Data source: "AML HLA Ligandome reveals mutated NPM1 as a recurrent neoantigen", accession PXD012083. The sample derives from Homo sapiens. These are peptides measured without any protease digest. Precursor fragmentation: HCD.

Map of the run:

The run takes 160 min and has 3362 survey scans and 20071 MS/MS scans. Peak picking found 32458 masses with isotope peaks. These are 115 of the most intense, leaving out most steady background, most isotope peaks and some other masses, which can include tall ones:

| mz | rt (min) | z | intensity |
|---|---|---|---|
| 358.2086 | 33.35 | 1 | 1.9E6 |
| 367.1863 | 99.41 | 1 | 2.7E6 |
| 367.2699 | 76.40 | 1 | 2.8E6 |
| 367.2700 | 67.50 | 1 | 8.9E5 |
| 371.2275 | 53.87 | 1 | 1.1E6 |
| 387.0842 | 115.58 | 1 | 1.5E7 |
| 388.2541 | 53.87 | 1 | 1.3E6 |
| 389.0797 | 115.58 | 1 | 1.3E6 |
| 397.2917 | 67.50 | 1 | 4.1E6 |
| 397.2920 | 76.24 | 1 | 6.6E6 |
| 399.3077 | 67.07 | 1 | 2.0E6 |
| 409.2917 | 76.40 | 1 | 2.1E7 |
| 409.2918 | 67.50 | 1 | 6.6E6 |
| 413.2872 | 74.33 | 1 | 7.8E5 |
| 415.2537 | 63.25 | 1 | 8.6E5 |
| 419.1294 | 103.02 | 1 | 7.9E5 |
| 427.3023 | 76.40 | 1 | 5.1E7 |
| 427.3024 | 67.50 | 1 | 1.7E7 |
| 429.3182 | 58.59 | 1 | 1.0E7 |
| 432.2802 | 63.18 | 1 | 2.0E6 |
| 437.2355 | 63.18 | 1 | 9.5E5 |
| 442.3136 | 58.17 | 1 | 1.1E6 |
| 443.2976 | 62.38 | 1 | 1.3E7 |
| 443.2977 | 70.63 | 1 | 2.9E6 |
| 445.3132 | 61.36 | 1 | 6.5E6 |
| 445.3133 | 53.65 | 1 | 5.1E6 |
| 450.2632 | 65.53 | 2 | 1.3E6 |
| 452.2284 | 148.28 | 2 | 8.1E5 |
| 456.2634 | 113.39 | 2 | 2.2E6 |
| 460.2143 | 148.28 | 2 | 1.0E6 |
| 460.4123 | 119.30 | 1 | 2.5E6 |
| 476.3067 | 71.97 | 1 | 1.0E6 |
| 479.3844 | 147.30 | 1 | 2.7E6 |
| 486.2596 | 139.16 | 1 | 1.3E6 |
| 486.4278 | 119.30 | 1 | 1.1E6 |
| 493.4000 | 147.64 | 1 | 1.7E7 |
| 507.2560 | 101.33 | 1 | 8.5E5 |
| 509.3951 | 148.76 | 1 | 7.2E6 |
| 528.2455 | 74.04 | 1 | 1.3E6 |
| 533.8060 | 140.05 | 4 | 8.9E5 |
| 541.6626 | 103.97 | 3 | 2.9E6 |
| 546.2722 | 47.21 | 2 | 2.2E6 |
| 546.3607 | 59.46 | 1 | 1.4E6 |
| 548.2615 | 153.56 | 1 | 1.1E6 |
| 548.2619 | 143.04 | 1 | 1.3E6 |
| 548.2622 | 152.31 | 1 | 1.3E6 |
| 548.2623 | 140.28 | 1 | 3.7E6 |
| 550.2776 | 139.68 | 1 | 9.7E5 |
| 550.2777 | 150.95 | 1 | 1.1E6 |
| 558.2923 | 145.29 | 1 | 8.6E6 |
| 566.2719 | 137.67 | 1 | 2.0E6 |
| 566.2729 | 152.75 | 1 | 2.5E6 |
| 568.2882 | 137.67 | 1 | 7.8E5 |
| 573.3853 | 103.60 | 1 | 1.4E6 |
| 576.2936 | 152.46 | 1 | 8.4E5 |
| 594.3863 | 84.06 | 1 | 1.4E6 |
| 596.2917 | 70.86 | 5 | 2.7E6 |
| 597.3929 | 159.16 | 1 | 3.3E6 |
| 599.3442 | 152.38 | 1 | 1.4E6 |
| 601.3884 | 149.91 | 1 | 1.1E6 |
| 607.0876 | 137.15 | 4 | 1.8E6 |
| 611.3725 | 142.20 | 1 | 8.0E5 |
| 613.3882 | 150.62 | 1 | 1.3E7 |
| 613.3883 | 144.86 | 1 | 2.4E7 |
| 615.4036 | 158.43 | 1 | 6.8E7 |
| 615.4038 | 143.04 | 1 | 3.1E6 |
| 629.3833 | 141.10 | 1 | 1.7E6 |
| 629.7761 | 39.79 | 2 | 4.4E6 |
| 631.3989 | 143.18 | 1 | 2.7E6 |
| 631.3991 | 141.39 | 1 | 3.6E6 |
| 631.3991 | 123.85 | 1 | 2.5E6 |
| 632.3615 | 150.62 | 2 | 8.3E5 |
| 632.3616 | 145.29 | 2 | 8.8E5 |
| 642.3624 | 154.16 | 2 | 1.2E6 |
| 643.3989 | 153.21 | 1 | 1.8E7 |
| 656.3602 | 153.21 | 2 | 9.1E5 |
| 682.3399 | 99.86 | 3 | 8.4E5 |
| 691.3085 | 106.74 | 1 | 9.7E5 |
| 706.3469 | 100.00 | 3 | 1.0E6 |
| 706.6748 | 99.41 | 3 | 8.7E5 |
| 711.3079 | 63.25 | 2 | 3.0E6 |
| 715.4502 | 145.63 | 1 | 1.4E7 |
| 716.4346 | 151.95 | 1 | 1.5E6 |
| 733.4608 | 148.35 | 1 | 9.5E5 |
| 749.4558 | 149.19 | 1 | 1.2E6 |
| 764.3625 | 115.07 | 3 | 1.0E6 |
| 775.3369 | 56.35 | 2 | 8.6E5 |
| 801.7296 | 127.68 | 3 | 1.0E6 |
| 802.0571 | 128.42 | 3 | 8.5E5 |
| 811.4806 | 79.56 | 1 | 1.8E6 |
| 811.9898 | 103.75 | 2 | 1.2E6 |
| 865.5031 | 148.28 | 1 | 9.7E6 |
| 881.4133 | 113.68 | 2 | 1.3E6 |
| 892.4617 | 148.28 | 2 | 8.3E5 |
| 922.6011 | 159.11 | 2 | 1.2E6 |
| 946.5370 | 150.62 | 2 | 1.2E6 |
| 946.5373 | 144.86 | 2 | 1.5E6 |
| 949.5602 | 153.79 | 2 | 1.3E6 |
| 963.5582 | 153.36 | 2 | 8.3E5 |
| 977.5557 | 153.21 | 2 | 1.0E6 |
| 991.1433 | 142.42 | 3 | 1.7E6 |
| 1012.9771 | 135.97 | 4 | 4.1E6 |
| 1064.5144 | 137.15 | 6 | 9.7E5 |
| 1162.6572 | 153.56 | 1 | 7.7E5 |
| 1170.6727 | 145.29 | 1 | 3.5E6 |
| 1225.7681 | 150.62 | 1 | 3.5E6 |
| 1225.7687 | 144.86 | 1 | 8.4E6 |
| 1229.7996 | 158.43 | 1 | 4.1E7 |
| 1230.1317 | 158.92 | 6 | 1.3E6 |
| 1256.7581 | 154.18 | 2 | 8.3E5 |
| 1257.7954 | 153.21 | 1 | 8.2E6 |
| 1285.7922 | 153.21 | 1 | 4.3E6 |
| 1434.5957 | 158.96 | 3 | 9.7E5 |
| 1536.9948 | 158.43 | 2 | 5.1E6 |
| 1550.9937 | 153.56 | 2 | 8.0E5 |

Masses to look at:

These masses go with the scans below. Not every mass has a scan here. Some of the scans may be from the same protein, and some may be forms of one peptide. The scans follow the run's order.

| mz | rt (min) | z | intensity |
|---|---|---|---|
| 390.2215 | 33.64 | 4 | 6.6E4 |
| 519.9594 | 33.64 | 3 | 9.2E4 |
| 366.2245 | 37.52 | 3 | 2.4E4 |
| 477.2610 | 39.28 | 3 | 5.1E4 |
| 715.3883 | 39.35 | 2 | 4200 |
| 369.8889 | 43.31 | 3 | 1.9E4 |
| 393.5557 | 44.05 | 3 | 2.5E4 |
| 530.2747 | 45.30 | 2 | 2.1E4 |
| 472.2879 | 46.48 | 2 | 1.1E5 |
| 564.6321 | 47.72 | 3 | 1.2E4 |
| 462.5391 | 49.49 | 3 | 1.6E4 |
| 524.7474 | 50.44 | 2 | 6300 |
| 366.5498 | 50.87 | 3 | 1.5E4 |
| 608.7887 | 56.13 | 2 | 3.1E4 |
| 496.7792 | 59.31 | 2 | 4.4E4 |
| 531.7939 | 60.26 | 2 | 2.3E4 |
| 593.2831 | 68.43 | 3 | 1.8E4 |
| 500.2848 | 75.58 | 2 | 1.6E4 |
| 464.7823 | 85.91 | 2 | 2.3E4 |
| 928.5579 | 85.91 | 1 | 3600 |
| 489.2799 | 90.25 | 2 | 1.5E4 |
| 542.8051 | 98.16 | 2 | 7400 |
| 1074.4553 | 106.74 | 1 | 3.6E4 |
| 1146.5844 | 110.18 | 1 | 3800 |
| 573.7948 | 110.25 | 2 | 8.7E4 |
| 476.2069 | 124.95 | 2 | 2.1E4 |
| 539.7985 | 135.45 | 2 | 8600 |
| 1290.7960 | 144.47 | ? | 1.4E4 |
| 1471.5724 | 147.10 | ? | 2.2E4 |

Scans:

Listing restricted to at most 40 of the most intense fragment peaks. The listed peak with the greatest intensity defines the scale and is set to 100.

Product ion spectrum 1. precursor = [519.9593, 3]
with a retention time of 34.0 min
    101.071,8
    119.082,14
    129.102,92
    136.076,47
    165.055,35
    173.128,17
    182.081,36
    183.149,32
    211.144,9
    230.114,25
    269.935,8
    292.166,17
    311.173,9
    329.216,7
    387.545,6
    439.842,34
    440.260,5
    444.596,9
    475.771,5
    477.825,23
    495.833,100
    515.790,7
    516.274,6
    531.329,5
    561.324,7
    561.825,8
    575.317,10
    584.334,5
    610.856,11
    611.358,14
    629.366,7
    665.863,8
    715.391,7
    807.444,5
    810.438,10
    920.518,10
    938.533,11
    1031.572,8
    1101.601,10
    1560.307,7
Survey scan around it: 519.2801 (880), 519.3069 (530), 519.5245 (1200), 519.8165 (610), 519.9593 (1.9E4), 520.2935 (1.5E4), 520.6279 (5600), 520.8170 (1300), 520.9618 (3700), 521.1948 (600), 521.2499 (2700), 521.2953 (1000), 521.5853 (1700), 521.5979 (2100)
Possible identities:
  KVTQYKKGKDSLY (confidence 0.99)
Protein: Large ribosomal subunit protein eL42 (RPL36A, P83881) (or a close relative)
Matched peaks: y(1) (182.081), y(7) (810.438), y(8) (938.533), y(9) (1101.601), y(11)^2 (665.863), y(12)^2 (715.391), b(3) (329.216), b(9)^2 (531.329), y(8)-18 (920.518), b(2)-17 (211.144), imm Q (101.071), imm Y (136.076)

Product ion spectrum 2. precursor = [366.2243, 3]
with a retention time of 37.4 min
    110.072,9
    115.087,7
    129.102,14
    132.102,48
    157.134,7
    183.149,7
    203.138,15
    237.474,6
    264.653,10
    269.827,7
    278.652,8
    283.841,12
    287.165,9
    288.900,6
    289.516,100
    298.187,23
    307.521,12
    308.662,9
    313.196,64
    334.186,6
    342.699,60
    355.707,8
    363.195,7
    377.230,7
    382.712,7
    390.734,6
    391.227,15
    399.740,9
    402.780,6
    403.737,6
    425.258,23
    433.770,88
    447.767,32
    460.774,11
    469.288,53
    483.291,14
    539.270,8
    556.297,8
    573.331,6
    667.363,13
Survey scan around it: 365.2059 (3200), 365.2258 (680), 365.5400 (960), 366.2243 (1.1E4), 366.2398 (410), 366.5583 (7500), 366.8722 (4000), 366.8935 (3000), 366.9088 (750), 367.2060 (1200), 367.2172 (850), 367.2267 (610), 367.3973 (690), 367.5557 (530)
Possible identities:
  NRREKPLAL (confidence 0.99)
Protein: Aldehyde dehydrogenase family 3 member B1 (ALDH3B1, P43353)
Matched peaks: y(1) (132.102), y(2) (203.138), b(4) (556.297), b(4)^2 (278.652), b(5)^2 (342.699), b(6)^2 (391.227), b(7)^2 (447.767), b(8)^2 (483.291), b(4)-17 (539.270), b(5)-17 (667.363), b(5)-17^2 (334.186), b(6)-17^2 (382.712)

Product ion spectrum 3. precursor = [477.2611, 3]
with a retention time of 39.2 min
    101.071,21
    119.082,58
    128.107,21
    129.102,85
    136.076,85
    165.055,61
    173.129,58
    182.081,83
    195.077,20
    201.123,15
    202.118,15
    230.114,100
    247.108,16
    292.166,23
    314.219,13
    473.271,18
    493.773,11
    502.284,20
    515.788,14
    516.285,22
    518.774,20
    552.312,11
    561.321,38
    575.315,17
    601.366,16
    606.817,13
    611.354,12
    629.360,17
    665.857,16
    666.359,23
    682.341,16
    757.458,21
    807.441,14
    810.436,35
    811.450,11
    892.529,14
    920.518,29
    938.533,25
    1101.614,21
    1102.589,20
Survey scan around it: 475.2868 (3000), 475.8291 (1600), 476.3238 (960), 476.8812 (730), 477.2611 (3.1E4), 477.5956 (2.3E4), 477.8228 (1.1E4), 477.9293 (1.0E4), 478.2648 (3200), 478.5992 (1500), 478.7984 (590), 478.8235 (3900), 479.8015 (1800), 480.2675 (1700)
Against scan 1, this peptide measures about 128.09 Da lighter. Shared peaks include scan 1's y(1), y(7), y(8) and y(11)^2. Moved by the same mass: that scan's b(3) to 201.123 (b(2) here).
Possible identities:
  VTQYKKGKDSLY (confidence 0.99)
Protein: Large ribosomal subunit protein eL42 (RPL36A, P83881) (or a close relative)
Matched peaks: y(1) (182.081), y(6) (682.341), y(7) (810.436), y(8) (938.533), y(11)^2 (665.857), b(2) (201.123), y(8)-18 (920.518), y(10)-17^2 (606.817), b(9)-18^2 (515.788), b(9)-17^2 (516.285), a(2) (173.129), internal KKG (314.219), imm Q (101.071), imm Y (136.076), y(11)^2 isotope (666.359)

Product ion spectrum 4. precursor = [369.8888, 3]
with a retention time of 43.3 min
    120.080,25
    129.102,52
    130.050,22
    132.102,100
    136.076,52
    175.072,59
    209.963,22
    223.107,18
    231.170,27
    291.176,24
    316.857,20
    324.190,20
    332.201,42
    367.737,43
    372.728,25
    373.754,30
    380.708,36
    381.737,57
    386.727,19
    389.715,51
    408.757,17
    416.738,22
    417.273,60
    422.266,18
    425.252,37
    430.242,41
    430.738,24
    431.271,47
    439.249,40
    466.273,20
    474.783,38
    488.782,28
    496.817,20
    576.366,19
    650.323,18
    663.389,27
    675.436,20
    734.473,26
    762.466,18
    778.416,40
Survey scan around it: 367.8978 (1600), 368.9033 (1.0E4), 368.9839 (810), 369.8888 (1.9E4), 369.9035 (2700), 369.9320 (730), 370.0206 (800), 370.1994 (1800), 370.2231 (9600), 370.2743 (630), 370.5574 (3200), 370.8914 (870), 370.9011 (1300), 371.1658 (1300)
Possible identities:
  DSYRKKVVL (confidence 0.99)
Protein: Ras-related protein Ral-A (RALA, P11233) (or a close relative)
Matched peaks: y(1) (132.102), y(2) (231.170), y(8)^2 (496.817), b(5) (650.323), b(6) (778.416), b(6)^2 (389.715), b(7)^2 (439.249), b(8)^2 (488.782), b(6)-18^2 (380.708), b(7)-18^2 (430.242), b(7)-17^2 (430.738), a(2) (175.072), internal YRKK (576.366), imm Y (136.076)

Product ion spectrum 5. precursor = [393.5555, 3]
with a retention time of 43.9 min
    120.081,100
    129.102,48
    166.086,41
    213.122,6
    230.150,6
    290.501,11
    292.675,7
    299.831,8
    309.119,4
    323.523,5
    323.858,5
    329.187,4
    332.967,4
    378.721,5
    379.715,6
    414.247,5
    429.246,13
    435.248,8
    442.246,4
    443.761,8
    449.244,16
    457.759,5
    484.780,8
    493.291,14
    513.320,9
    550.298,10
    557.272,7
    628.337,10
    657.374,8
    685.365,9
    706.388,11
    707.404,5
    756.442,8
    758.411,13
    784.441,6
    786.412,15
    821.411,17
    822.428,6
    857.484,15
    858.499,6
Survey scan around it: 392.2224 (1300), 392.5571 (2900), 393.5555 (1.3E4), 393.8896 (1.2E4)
Possible identities:
  KTKDGVREVF (confidence 0.99)
Protein: Transforming protein RhoA (RHOA, P61586)
Matched peaks: y(1) (166.086), y(4) (550.298), y(6) (706.388), y(7) (821.411), b(2) (230.150), b(8)^2 (457.759), b(2)-17 (213.122), b(8)-17^2 (449.244), imm F (120.081)

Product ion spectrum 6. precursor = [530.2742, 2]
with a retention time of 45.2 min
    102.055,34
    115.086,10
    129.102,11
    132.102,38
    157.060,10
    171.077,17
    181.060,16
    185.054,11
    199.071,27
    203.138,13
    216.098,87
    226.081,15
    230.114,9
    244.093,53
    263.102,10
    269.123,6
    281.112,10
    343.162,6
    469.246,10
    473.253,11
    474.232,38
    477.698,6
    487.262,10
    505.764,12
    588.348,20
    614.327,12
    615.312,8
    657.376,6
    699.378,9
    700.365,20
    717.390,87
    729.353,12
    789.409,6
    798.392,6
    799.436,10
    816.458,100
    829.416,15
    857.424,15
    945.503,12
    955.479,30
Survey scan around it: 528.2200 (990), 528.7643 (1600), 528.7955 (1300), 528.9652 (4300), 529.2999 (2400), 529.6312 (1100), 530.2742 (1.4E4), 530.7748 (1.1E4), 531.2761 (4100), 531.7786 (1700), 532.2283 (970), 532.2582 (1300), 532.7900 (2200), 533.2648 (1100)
Possible identities:
  NEVERTQAL (confidence 0.99)
Protein: Rapamycin-insensitive companion of mTOR (RICTOR, Q6R327)
Matched peaks: y(1) (132.102), y(2) (203.138), y(5) (588.348), y(6) (717.390), y(7) (816.458), y(8) (945.503), y(8)^2 (473.253), b(2) (244.093), b(3) (343.162), b(6) (729.353), y(6)-18 (699.378), y(6)-17 (700.365), y(7)-17 (799.436), b(2)-18 (226.081), a(2) (216.098), internal TQ (230.114), imm E (102.055)

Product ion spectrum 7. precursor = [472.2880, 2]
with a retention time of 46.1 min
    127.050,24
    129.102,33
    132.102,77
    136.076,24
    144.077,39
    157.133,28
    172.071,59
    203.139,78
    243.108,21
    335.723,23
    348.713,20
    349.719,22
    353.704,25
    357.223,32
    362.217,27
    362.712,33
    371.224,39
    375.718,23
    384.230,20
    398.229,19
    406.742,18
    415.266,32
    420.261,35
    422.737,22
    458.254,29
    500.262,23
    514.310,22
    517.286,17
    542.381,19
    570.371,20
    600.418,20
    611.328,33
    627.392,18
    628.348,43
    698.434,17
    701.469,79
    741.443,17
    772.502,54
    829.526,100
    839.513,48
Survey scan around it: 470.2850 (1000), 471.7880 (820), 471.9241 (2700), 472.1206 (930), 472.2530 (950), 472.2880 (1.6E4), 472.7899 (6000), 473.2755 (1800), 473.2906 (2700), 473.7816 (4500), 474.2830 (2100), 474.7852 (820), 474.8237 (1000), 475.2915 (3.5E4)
Possible identities:
  NGATRKLAL (confidence 0.99)
Protein: DnaJ homolog subfamily A member 1 (DNAJA1, P31689)
Matched peaks: y(1) (132.102), y(2) (203.139), y(5) (600.418), y(6) (701.469), y(7) (772.502), y(8) (829.526), y(8)^2 (415.266), b(2) (172.071), b(3) (243.108), b(5) (500.262), b(6) (628.348), b(7) (741.443), b(7)^2 (371.224), b(8)^2 (406.742), b(6)-17 (611.328), b(7)-18^2 (362.217), b(7)-17^2 (362.712), b(8)-17^2 (398.229), a(2) (144.077)

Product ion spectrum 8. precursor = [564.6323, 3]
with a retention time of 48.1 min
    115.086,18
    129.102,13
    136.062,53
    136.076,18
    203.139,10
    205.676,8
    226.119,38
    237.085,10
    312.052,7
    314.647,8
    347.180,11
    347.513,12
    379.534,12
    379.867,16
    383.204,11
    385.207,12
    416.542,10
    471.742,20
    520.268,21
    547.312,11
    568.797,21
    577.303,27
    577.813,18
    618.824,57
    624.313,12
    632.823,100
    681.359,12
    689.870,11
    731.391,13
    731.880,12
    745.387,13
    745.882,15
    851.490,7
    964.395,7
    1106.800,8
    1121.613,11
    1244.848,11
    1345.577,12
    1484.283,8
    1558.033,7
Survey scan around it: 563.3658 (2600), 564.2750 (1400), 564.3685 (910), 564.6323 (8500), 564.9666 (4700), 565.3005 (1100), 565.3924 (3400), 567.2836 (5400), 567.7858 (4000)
Possible identities:
  (+42.01)-SGGRRKEEPPQPQLA (confidence 0.65)
  SGGRRK(+42.01)EEPPQPQLA (confidence 0.20)
Protein: GEL complex subunit OPTI (RAB5IF, Q9BUV8)
Matched peaks under the best match: y(2) (203.139), b(8)^2 (471.742), b(9)^2 (520.268), b(10)^2 (568.797), b(11)^2 (632.823), b(12)^2 (681.359), b(13)^2 (745.387), b(11)-17^2 (624.313), b(13)^2 isotope (745.882)

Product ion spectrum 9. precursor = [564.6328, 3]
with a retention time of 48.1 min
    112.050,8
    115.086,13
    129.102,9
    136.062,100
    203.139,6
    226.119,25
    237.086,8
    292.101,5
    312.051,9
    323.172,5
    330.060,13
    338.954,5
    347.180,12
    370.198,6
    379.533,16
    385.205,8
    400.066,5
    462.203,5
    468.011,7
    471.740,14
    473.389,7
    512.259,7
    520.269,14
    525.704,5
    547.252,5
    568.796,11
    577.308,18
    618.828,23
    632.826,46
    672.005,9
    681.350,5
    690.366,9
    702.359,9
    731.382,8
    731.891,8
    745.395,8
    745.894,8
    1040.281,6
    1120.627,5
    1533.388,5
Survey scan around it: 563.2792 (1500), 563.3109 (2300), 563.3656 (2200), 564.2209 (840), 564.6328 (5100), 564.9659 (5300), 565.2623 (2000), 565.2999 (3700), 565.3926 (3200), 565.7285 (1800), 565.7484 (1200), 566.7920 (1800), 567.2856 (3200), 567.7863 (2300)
Possible identities:
  (+42.01)-SGGRRKEEPPQPQLA (confidence 0.80)
  SGGRRK(+42.01)EEPPQPQLA (confidence 0.10)
Protein: GEL complex subunit OPTI (RAB5IF, Q9BUV8)
Matched peaks under the best match: y(2) (203.139), b(8)^2 (471.740), b(9)^2 (520.269), b(10)^2 (568.796), b(11)^2 (632.826), b(12)^2 (681.350)

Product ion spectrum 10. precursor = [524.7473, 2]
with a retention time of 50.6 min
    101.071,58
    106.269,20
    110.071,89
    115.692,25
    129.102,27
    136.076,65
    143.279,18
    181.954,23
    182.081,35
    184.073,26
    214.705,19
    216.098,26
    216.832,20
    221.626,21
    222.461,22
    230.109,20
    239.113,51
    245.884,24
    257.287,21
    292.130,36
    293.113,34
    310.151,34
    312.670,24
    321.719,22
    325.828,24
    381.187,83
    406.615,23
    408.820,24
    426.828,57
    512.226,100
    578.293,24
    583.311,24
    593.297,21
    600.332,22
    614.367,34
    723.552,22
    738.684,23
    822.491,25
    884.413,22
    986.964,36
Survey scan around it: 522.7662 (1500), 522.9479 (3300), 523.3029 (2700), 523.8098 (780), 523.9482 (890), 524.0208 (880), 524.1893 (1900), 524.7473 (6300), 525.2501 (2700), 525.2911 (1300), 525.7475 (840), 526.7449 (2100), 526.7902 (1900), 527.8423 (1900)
Possible identities:
  HTAAMVQQY (confidence 0.99)
Protein: Nuclear receptor coactivator 7 (NCOA7, Q8NI08)
Matched peaks: y(1) (182.081), b(2) (239.113), b(3) (310.151), b(4) (381.187), b(5) (512.226), y(2)-18 (292.130), y(2)-17 (293.113), imm Q (101.071), imm H (110.071), imm Y (136.076)

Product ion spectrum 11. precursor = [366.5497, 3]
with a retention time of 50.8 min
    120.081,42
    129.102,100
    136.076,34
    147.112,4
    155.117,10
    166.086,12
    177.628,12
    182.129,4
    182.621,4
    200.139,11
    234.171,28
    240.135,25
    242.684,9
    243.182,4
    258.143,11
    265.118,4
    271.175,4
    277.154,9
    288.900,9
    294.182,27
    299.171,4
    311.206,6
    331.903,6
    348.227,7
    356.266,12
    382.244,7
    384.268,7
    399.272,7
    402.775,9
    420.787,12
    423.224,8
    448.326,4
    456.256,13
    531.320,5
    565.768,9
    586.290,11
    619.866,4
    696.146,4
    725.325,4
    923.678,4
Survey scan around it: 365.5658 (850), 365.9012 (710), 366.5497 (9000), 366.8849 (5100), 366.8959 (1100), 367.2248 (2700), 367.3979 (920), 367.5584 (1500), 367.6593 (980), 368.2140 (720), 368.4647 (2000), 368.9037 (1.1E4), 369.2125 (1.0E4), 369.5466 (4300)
Possible identities:
  KAKAIYEKF (confidence 0.99)
Protein: Regulator of G-protein signaling 18 (RGS18, Q9NS28)
Matched peaks: y(1) (166.086), y(2) (294.182), y(3) (423.224), y(4) (586.290), b(2) (200.139), b(4) (399.272), y(2)-17 (277.154), b(2)-18 (182.129), b(3)-17 (311.206), b(4)-17 (382.244), internal AKA (271.175), imm F (120.081), imm Y (136.076)

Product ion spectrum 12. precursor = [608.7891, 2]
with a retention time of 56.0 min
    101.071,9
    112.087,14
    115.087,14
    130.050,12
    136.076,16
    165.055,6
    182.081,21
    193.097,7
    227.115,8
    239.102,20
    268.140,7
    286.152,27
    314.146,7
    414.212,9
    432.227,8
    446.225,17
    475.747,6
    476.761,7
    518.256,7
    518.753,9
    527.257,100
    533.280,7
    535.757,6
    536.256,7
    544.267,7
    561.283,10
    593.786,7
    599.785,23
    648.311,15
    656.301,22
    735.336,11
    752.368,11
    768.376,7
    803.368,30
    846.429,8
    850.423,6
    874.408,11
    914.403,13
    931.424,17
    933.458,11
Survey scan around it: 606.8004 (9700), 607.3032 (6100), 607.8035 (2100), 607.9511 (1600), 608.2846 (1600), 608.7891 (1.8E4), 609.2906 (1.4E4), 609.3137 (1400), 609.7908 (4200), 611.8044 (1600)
Possible identities:
  (+42.01)-SRQFSSRSGY (confidence 0.99)
Protein: Keratin, type II cytoskeletal 1 (KRT1, P04264) (or a close relative), a common contaminant
Matched peaks: y(1) (182.081), y(2) (239.102), y(6) (656.301), y(7) (803.368), y(8) (931.424), y(9)^2 (544.267), b(1) (130.050), b(2) (286.152), b(3) (414.212), b(4) (561.283), b(5) (648.311), b(6) (735.336), b(7)^2 (446.225), b(9)^2 (518.256), y(8)-17 (914.403), y(9)-17^2 (535.757), b(2)-18 (268.140), b(7)-17 (874.408), a(4) (533.280), parent-18^2 (599.785), imm Q (101.071), imm R-17 (112.087), imm Y (136.076), y(9)-17^2 isotope (536.256)

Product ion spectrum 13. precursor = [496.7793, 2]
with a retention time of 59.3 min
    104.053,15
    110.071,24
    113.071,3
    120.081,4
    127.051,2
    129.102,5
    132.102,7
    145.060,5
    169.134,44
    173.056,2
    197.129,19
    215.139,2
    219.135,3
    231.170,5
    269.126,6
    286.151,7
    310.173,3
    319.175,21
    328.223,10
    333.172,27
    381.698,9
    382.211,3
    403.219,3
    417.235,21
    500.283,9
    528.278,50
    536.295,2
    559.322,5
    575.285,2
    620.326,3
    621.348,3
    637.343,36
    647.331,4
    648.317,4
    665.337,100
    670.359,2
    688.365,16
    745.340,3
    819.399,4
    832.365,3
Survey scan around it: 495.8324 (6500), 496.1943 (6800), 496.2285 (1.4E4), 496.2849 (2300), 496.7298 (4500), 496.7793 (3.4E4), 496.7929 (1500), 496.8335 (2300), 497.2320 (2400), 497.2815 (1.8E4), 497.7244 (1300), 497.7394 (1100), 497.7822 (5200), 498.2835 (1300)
Possible identities:
  ERLEHPVL (confidence 0.99)
Protein: Inactive C-alpha-formylglycine-generating enzyme 2 (SUMF2, Q8NBJ7)
Matched peaks: y(1) (132.102), y(2) (231.170), y(3) (328.223), b(2) (286.151), b(4) (528.278), b(5) (665.337), b(5)^2 (333.172), b(6)^2 (381.698), b(2)-17 (269.126), b(3)-17 (382.211), b(5)-18 (647.331), b(5)-17 (648.317), a(4) (500.283), a(5) (637.343), internal PV-28 (169.134), internal PV (197.129), internal RLEH (536.295), imm H (110.071)
Looks chimeric with: DGMERPSSL, charge 2, m/z 496.23; its peaks: b(2) (173.056), y(2) (219.135), y(4) (403.219), y(5) (559.322), y(6) (688.365), y(7) (819.399)

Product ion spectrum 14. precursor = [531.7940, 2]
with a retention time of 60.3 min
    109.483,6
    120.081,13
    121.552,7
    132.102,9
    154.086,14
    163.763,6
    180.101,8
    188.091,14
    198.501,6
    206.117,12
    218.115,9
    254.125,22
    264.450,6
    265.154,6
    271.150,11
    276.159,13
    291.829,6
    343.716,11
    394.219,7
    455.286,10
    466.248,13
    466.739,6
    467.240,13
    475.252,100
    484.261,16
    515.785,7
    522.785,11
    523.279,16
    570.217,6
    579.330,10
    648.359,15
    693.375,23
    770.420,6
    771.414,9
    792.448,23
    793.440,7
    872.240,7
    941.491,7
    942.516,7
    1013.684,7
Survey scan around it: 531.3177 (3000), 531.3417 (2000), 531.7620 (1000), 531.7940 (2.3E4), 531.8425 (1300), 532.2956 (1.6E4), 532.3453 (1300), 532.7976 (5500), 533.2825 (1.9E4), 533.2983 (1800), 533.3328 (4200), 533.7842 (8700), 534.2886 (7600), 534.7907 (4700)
Possible identities:
  NRVNFRGSL (confidence 0.99)
Protein: Transcription initiation factor IIA subunit 2 (GTF2A2, P52657)
Matched peaks: y(1) (132.102), y(3) (276.159), y(5) (579.330), y(6) (693.375), y(7) (792.448), b(2) (271.150), b(4) (484.261), b(6)^2 (394.219), b(8)^2 (466.248), b(2)-17 (254.125), b(4)-17 (467.240), b(6)-17 (770.420), parent-18^2 (522.785), parent-17^2 (523.279), imm F (120.081)

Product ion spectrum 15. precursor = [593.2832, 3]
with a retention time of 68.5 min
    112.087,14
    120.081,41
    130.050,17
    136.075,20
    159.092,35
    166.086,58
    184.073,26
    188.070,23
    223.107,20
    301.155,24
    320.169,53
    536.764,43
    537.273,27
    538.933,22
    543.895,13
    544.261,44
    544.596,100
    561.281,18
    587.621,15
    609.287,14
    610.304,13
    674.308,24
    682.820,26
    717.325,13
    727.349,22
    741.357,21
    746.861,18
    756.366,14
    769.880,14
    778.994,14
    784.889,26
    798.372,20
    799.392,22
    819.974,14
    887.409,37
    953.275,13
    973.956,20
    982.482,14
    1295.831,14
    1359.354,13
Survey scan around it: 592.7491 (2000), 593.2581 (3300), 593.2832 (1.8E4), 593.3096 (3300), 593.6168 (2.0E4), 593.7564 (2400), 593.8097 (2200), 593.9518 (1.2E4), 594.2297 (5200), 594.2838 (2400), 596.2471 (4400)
Possible identities:
  (+42.01)-SRQFSSRSGYRSGGGF (confidence 0.90)
Protein: Keratin, type II cytoskeletal 1 (KRT1, P04264) (or a close relative), a common contaminant
Matched peaks: y(1) (166.086), y(2) (223.107), y(9) (887.409), y(12)^2 (609.287), y(13)^2 (682.820), y(14)^2 (746.861), b(1) (130.050), b(4) (561.281), y(13)-17^2 (674.308), b(4)-17 (544.261), b(6)-18 (717.325), b(13)-17^2 (741.357), b(15)-17^2 (798.372), imm R-17 (112.087), imm F (120.081), imm Y (136.075)

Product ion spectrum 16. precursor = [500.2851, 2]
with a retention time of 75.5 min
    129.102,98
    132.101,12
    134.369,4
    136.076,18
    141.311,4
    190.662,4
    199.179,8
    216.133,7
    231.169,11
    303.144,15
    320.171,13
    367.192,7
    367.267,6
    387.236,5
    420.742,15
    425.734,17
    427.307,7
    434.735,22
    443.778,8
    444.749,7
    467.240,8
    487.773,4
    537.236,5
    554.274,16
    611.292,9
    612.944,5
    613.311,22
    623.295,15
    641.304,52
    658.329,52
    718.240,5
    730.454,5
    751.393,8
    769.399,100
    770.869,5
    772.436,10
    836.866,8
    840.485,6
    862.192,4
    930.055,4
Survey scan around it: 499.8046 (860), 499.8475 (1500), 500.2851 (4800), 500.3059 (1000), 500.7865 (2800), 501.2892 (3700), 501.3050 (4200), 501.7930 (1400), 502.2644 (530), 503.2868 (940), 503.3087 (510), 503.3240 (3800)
Possible identities:
  YRFSSKVL (confidence 0.99)
Protein: Cullin-1 (CUL1, Q13616)
Matched peaks: y(1) (132.101), y(2) (231.169), b(2) (320.171), b(3) (467.240), b(4) (554.274), b(5) (641.304), b(6) (769.399), b(7)^2 (434.735), b(2)-17 (303.144), b(5)-18 (623.295), b(6)-18 (751.393), b(7)-18^2 (425.734), a(5) (613.311), internal SK (216.133), imm Y (136.076)

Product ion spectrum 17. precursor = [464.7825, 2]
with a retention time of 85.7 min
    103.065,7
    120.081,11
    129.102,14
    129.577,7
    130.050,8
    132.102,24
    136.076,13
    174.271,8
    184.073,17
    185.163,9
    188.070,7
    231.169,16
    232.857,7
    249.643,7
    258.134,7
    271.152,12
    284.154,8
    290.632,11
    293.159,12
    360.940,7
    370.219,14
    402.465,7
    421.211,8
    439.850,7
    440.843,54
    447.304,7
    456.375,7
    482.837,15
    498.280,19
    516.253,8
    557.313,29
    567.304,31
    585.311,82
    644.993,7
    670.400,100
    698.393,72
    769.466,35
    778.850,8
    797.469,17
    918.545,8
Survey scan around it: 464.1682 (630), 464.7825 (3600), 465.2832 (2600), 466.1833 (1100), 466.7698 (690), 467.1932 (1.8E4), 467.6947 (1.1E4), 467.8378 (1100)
Possible identities:
  NRVQSLVL (confidence 0.99)
Protein: Integrin alpha-M (ITGAM, P11215)
Matched peaks: y(1) (132.102), y(2) (231.169), b(2) (271.152), b(3) (370.219), b(4) (498.280), b(4)^2 (249.643), b(5) (585.311), b(5)^2 (293.159), b(6) (698.393), b(7) (797.469), b(5)-18 (567.304), b(5)-18^2 (284.154), a(5) (557.313), a(6) (670.400), a(7) (769.466)

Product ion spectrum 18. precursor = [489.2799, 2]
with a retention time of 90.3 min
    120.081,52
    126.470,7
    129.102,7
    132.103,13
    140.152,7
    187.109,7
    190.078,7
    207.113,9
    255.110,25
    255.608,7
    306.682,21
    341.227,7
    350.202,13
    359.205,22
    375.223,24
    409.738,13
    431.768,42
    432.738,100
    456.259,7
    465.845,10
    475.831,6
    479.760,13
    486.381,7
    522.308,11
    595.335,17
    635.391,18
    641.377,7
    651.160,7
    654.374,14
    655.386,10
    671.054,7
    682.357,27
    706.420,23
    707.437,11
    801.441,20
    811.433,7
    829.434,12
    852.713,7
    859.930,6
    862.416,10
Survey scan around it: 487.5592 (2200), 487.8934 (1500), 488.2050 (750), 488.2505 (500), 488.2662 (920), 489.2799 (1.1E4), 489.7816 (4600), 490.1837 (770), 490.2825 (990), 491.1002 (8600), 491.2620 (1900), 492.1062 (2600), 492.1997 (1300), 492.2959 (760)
Possible identities:
  DRALRSFL (confidence 0.99)
Protein: PH and SEC7 domain-containing protein 4 (PSD4, Q8NDX1)
Matched peaks: y(1) (132.103), y(4) (522.308), y(5) (635.391), y(6) (706.420), y(7)^2 (431.768), b(4) (456.259), b(5)^2 (306.682), b(6)^2 (350.202), b(2)-17 (255.110), b(5)-17 (595.335), b(6)-17 (682.357), b(7)-17 (829.434), imm F (120.081)

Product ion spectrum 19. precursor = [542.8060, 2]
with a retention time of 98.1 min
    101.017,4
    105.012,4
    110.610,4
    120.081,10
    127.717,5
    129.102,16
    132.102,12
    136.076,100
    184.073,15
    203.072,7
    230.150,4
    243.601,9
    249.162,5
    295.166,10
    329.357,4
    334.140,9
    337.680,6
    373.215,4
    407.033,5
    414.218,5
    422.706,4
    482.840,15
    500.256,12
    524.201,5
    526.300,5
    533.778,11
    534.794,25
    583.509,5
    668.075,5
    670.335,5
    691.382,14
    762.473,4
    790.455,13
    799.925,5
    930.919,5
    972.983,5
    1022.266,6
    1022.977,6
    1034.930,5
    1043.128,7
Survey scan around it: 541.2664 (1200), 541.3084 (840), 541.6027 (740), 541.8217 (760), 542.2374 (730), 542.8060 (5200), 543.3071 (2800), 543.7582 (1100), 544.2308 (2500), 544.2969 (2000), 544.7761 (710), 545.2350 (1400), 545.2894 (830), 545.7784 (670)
Possible identities:
  KTKGFEVYL (confidence 0.99)
Protein: YLP motif-containing protein 1 (YLPM1, P49750)
Matched peaks: y(1) (132.102), y(2) (295.166), y(5) (670.335), b(2) (230.150), b(6) (691.382), b(7) (790.455), b(6)-17^2 (337.680), internal GFE (334.140), imm F (120.081), imm Y (136.076)

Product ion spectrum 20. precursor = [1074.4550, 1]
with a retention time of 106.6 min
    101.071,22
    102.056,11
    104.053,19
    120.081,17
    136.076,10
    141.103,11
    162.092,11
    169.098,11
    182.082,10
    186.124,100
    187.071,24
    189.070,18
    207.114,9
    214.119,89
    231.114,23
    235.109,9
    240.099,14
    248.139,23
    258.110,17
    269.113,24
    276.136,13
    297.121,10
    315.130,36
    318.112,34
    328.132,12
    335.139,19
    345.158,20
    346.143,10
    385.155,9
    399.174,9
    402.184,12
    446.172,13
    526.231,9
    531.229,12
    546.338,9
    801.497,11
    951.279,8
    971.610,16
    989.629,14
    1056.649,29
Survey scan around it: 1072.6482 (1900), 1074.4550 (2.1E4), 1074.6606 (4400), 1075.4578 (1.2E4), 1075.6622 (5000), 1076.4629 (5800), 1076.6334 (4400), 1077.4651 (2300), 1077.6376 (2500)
Possible identities:
  NVMGEQFSY (confidence 0.99)
Protein: V-type proton ATPase subunit S1 (ATP6AP1, Q15904)
Matched peaks: y(1) (182.082), y(2) (269.113), b(2) (214.119), b(3) (345.158), b(4) (402.184), b(5) (531.229), y(4)-18 (526.231), b(4)-17 (385.155), a(2) (186.124), internal GE (187.071), internal MG (189.070), internal FS-28 (207.114), internal FS (235.109), internal EQ-18 (240.099), internal QF-28 (248.139), internal EQ (258.110), internal QF (276.136), internal GEQ-18 (297.121), internal GEQ (315.130), internal MGE (318.112), internal MGEQ (446.172), imm Q (101.071), imm E (102.056), imm M (104.053), imm F (120.081), imm Y (136.076)

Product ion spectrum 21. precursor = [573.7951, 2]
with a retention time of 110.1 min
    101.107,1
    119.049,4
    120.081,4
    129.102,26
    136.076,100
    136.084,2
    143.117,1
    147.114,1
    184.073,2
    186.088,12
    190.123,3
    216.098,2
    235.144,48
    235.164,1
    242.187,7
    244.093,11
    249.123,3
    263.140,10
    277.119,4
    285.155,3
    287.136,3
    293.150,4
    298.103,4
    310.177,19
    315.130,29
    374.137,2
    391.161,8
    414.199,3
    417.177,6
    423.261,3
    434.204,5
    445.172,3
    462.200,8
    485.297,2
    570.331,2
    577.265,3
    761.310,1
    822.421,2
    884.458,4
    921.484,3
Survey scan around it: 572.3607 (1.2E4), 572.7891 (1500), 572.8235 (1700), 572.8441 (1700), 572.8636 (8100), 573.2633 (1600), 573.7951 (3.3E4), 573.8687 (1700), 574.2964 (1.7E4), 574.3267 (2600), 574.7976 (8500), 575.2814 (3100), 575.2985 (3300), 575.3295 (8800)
Possible identities:
  YVANEFLKY (confidence 0.98)
Protein: Fibroleukin (FGL2, Q14314)
Matched peaks: y(2) (310.177), y(3) (423.261), y(4) (570.331), y(7) (884.458), b(2) (263.140), b(5) (577.265), y(2)-17 (293.150), a(2) (235.144), internal AN (186.088), internal NE-28 (216.098), internal LK (242.187), internal NE (244.093), internal EF-28 (249.123), internal EF (277.119), internal VAN (285.155), internal ANE (315.130), internal NEF (391.161), internal VANE (414.199), internal ANEF (462.200), imm K (101.107), imm F (120.081), imm Y (136.076)

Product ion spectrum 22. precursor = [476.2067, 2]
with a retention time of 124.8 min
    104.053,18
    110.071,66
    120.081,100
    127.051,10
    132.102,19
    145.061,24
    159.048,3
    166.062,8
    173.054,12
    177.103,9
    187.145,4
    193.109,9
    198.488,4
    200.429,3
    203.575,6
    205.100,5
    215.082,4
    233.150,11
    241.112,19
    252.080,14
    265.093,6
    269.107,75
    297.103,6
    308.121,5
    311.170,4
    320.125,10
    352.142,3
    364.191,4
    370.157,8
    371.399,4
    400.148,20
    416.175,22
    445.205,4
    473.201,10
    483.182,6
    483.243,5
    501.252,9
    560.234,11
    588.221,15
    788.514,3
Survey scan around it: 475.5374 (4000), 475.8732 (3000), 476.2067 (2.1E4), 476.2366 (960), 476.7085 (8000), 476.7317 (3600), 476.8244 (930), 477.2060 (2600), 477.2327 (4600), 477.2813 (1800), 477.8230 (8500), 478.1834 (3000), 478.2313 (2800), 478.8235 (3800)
Possible identities:
  DGFMHMTL (confidence 0.99)
Protein: Aldehyde dehydrogenase family 3 member B1 (ALDH3B1, P43353)
Matched peaks: y(1) (132.102), y(2) (233.150), y(3) (364.191), y(4) (501.252), b(2) (173.054), b(3) (320.125), b(5) (588.221), y(4)-18 (483.243), a(2) (145.061), a(5) (560.234), internal MH-28 (241.112), internal MH (269.107), internal HMT-18 (352.142), internal HMT (370.157), internal MHM (400.148), internal FMH (416.175), internal GFMH (473.201), imm M (104.053), imm H (110.071), imm F (120.081)

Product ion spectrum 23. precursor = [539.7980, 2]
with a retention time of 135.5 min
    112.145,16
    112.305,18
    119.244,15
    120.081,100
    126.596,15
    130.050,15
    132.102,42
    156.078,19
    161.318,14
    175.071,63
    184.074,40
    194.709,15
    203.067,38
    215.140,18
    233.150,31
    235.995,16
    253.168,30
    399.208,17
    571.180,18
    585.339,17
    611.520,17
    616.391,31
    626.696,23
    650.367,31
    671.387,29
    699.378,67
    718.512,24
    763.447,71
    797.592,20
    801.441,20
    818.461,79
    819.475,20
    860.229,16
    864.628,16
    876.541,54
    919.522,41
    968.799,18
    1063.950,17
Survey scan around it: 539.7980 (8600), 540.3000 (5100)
Possible identities:
  DSLLRNFTL (confidence 0.99)
Protein: Adenosine deaminase 2 (ADA2, Q9NZK5)
Matched peaks: y(1) (132.102), y(2) (233.150), y(5) (650.367), y(6) (763.447), y(7) (876.541), b(2) (203.067), b(5) (585.339), b(6) (699.378), y(2)-18 (215.140), a(2) (175.071), a(6) (671.387), imm F (120.081)

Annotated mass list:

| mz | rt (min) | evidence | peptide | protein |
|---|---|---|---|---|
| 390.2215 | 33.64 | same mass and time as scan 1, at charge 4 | KVTQYKKGKDSLY | RPL36A (or a close relative) |
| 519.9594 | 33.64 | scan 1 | KVTQYKKGKDSLY | RPL36A (or a close relative) |
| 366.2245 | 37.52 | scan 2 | NRREKPLAL | ALDH3B1 |
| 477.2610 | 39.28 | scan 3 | VTQYKKGKDSLY | RPL36A (or a close relative) |
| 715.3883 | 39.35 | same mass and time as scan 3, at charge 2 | VTQYKKGKDSLY | RPL36A (or a close relative) |
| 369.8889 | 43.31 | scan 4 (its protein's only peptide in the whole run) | DSYRKKVVL | RALA (or a close relative) (rests on one peptide) |
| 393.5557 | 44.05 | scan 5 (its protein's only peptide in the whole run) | KTKDGVREVF | RHOA (rests on one peptide) |
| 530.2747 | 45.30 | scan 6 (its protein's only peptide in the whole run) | NEVERTQAL | RICTOR (rests on one peptide) |
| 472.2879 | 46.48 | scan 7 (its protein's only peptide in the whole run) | NGATRKLAL | DNAJA1 (rests on one peptide) |
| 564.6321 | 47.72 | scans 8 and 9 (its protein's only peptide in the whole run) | (+42.01)-SGGRRKEEPPQPQLA (site uncertain) | RAB5IF (rests on one peptide) |
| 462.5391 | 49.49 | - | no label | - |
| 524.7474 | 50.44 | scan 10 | HTAAMVQQY | NCOA7 |
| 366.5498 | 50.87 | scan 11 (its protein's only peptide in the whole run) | KAKAIYEKF | RGS18 (rests on one peptide) |
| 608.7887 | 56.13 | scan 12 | (+42.01)-SRQFSSRSGY | KRT1 (or a close relative), a contaminant |
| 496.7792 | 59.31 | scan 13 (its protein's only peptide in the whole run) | ERLEHPVL | SUMF2 (rests on one peptide) |
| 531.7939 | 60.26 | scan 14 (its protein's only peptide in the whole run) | NRVNFRGSL | GTF2A2 (rests on one peptide) |
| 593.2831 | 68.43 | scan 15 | (+42.01)-SRQFSSRSGYRSGGGF | KRT1 (or a close relative), a contaminant |
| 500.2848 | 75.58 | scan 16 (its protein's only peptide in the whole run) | YRFSSKVL | CUL1 (rests on one peptide) |
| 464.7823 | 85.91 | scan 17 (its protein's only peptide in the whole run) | NRVQSLVL | ITGAM (rests on one peptide) |
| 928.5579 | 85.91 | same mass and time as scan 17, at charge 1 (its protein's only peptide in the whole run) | NRVQSLVL | ITGAM (rests on one peptide) |
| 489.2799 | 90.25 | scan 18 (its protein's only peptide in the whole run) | DRALRSFL | PSD4 (rests on one peptide) |
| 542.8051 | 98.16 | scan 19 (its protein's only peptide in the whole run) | KTKGFEVYL | YLPM1 (rests on one peptide) |
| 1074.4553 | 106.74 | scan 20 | NVMGEQFSY | ATP6AP1 |
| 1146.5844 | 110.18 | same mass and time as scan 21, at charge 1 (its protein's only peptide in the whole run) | YVANEFLKY | FGL2 (rests on one peptide) |
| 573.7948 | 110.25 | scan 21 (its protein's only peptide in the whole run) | YVANEFLKY | FGL2 (rests on one peptide) |
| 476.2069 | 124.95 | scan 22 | DGFMHMTL | ALDH3B1 |
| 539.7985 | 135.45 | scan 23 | DSLLRNFTL | ADA2 |
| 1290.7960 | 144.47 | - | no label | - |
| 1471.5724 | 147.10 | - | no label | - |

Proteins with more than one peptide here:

- Scans 1 and 3: 2 peptides of Large ribosomal subunit protein eL42 (RPL36A, P83881). These scans cover residues 22-34 of its 106 residues. Each could also come from a close relative.
- Scans 2 and 22: 2 peptides of Aldehyde dehydrogenase family 3 member B1 (ALDH3B1, P43353). These scans cover residues 356-364 and 390-397 of its 468 residues.
- Scans 12 and 15: 2 peptides of Keratin, type II cytoskeletal 1 (KRT1, P04264), a common contaminant. These scans cover residues 2-17 of its 644 residues.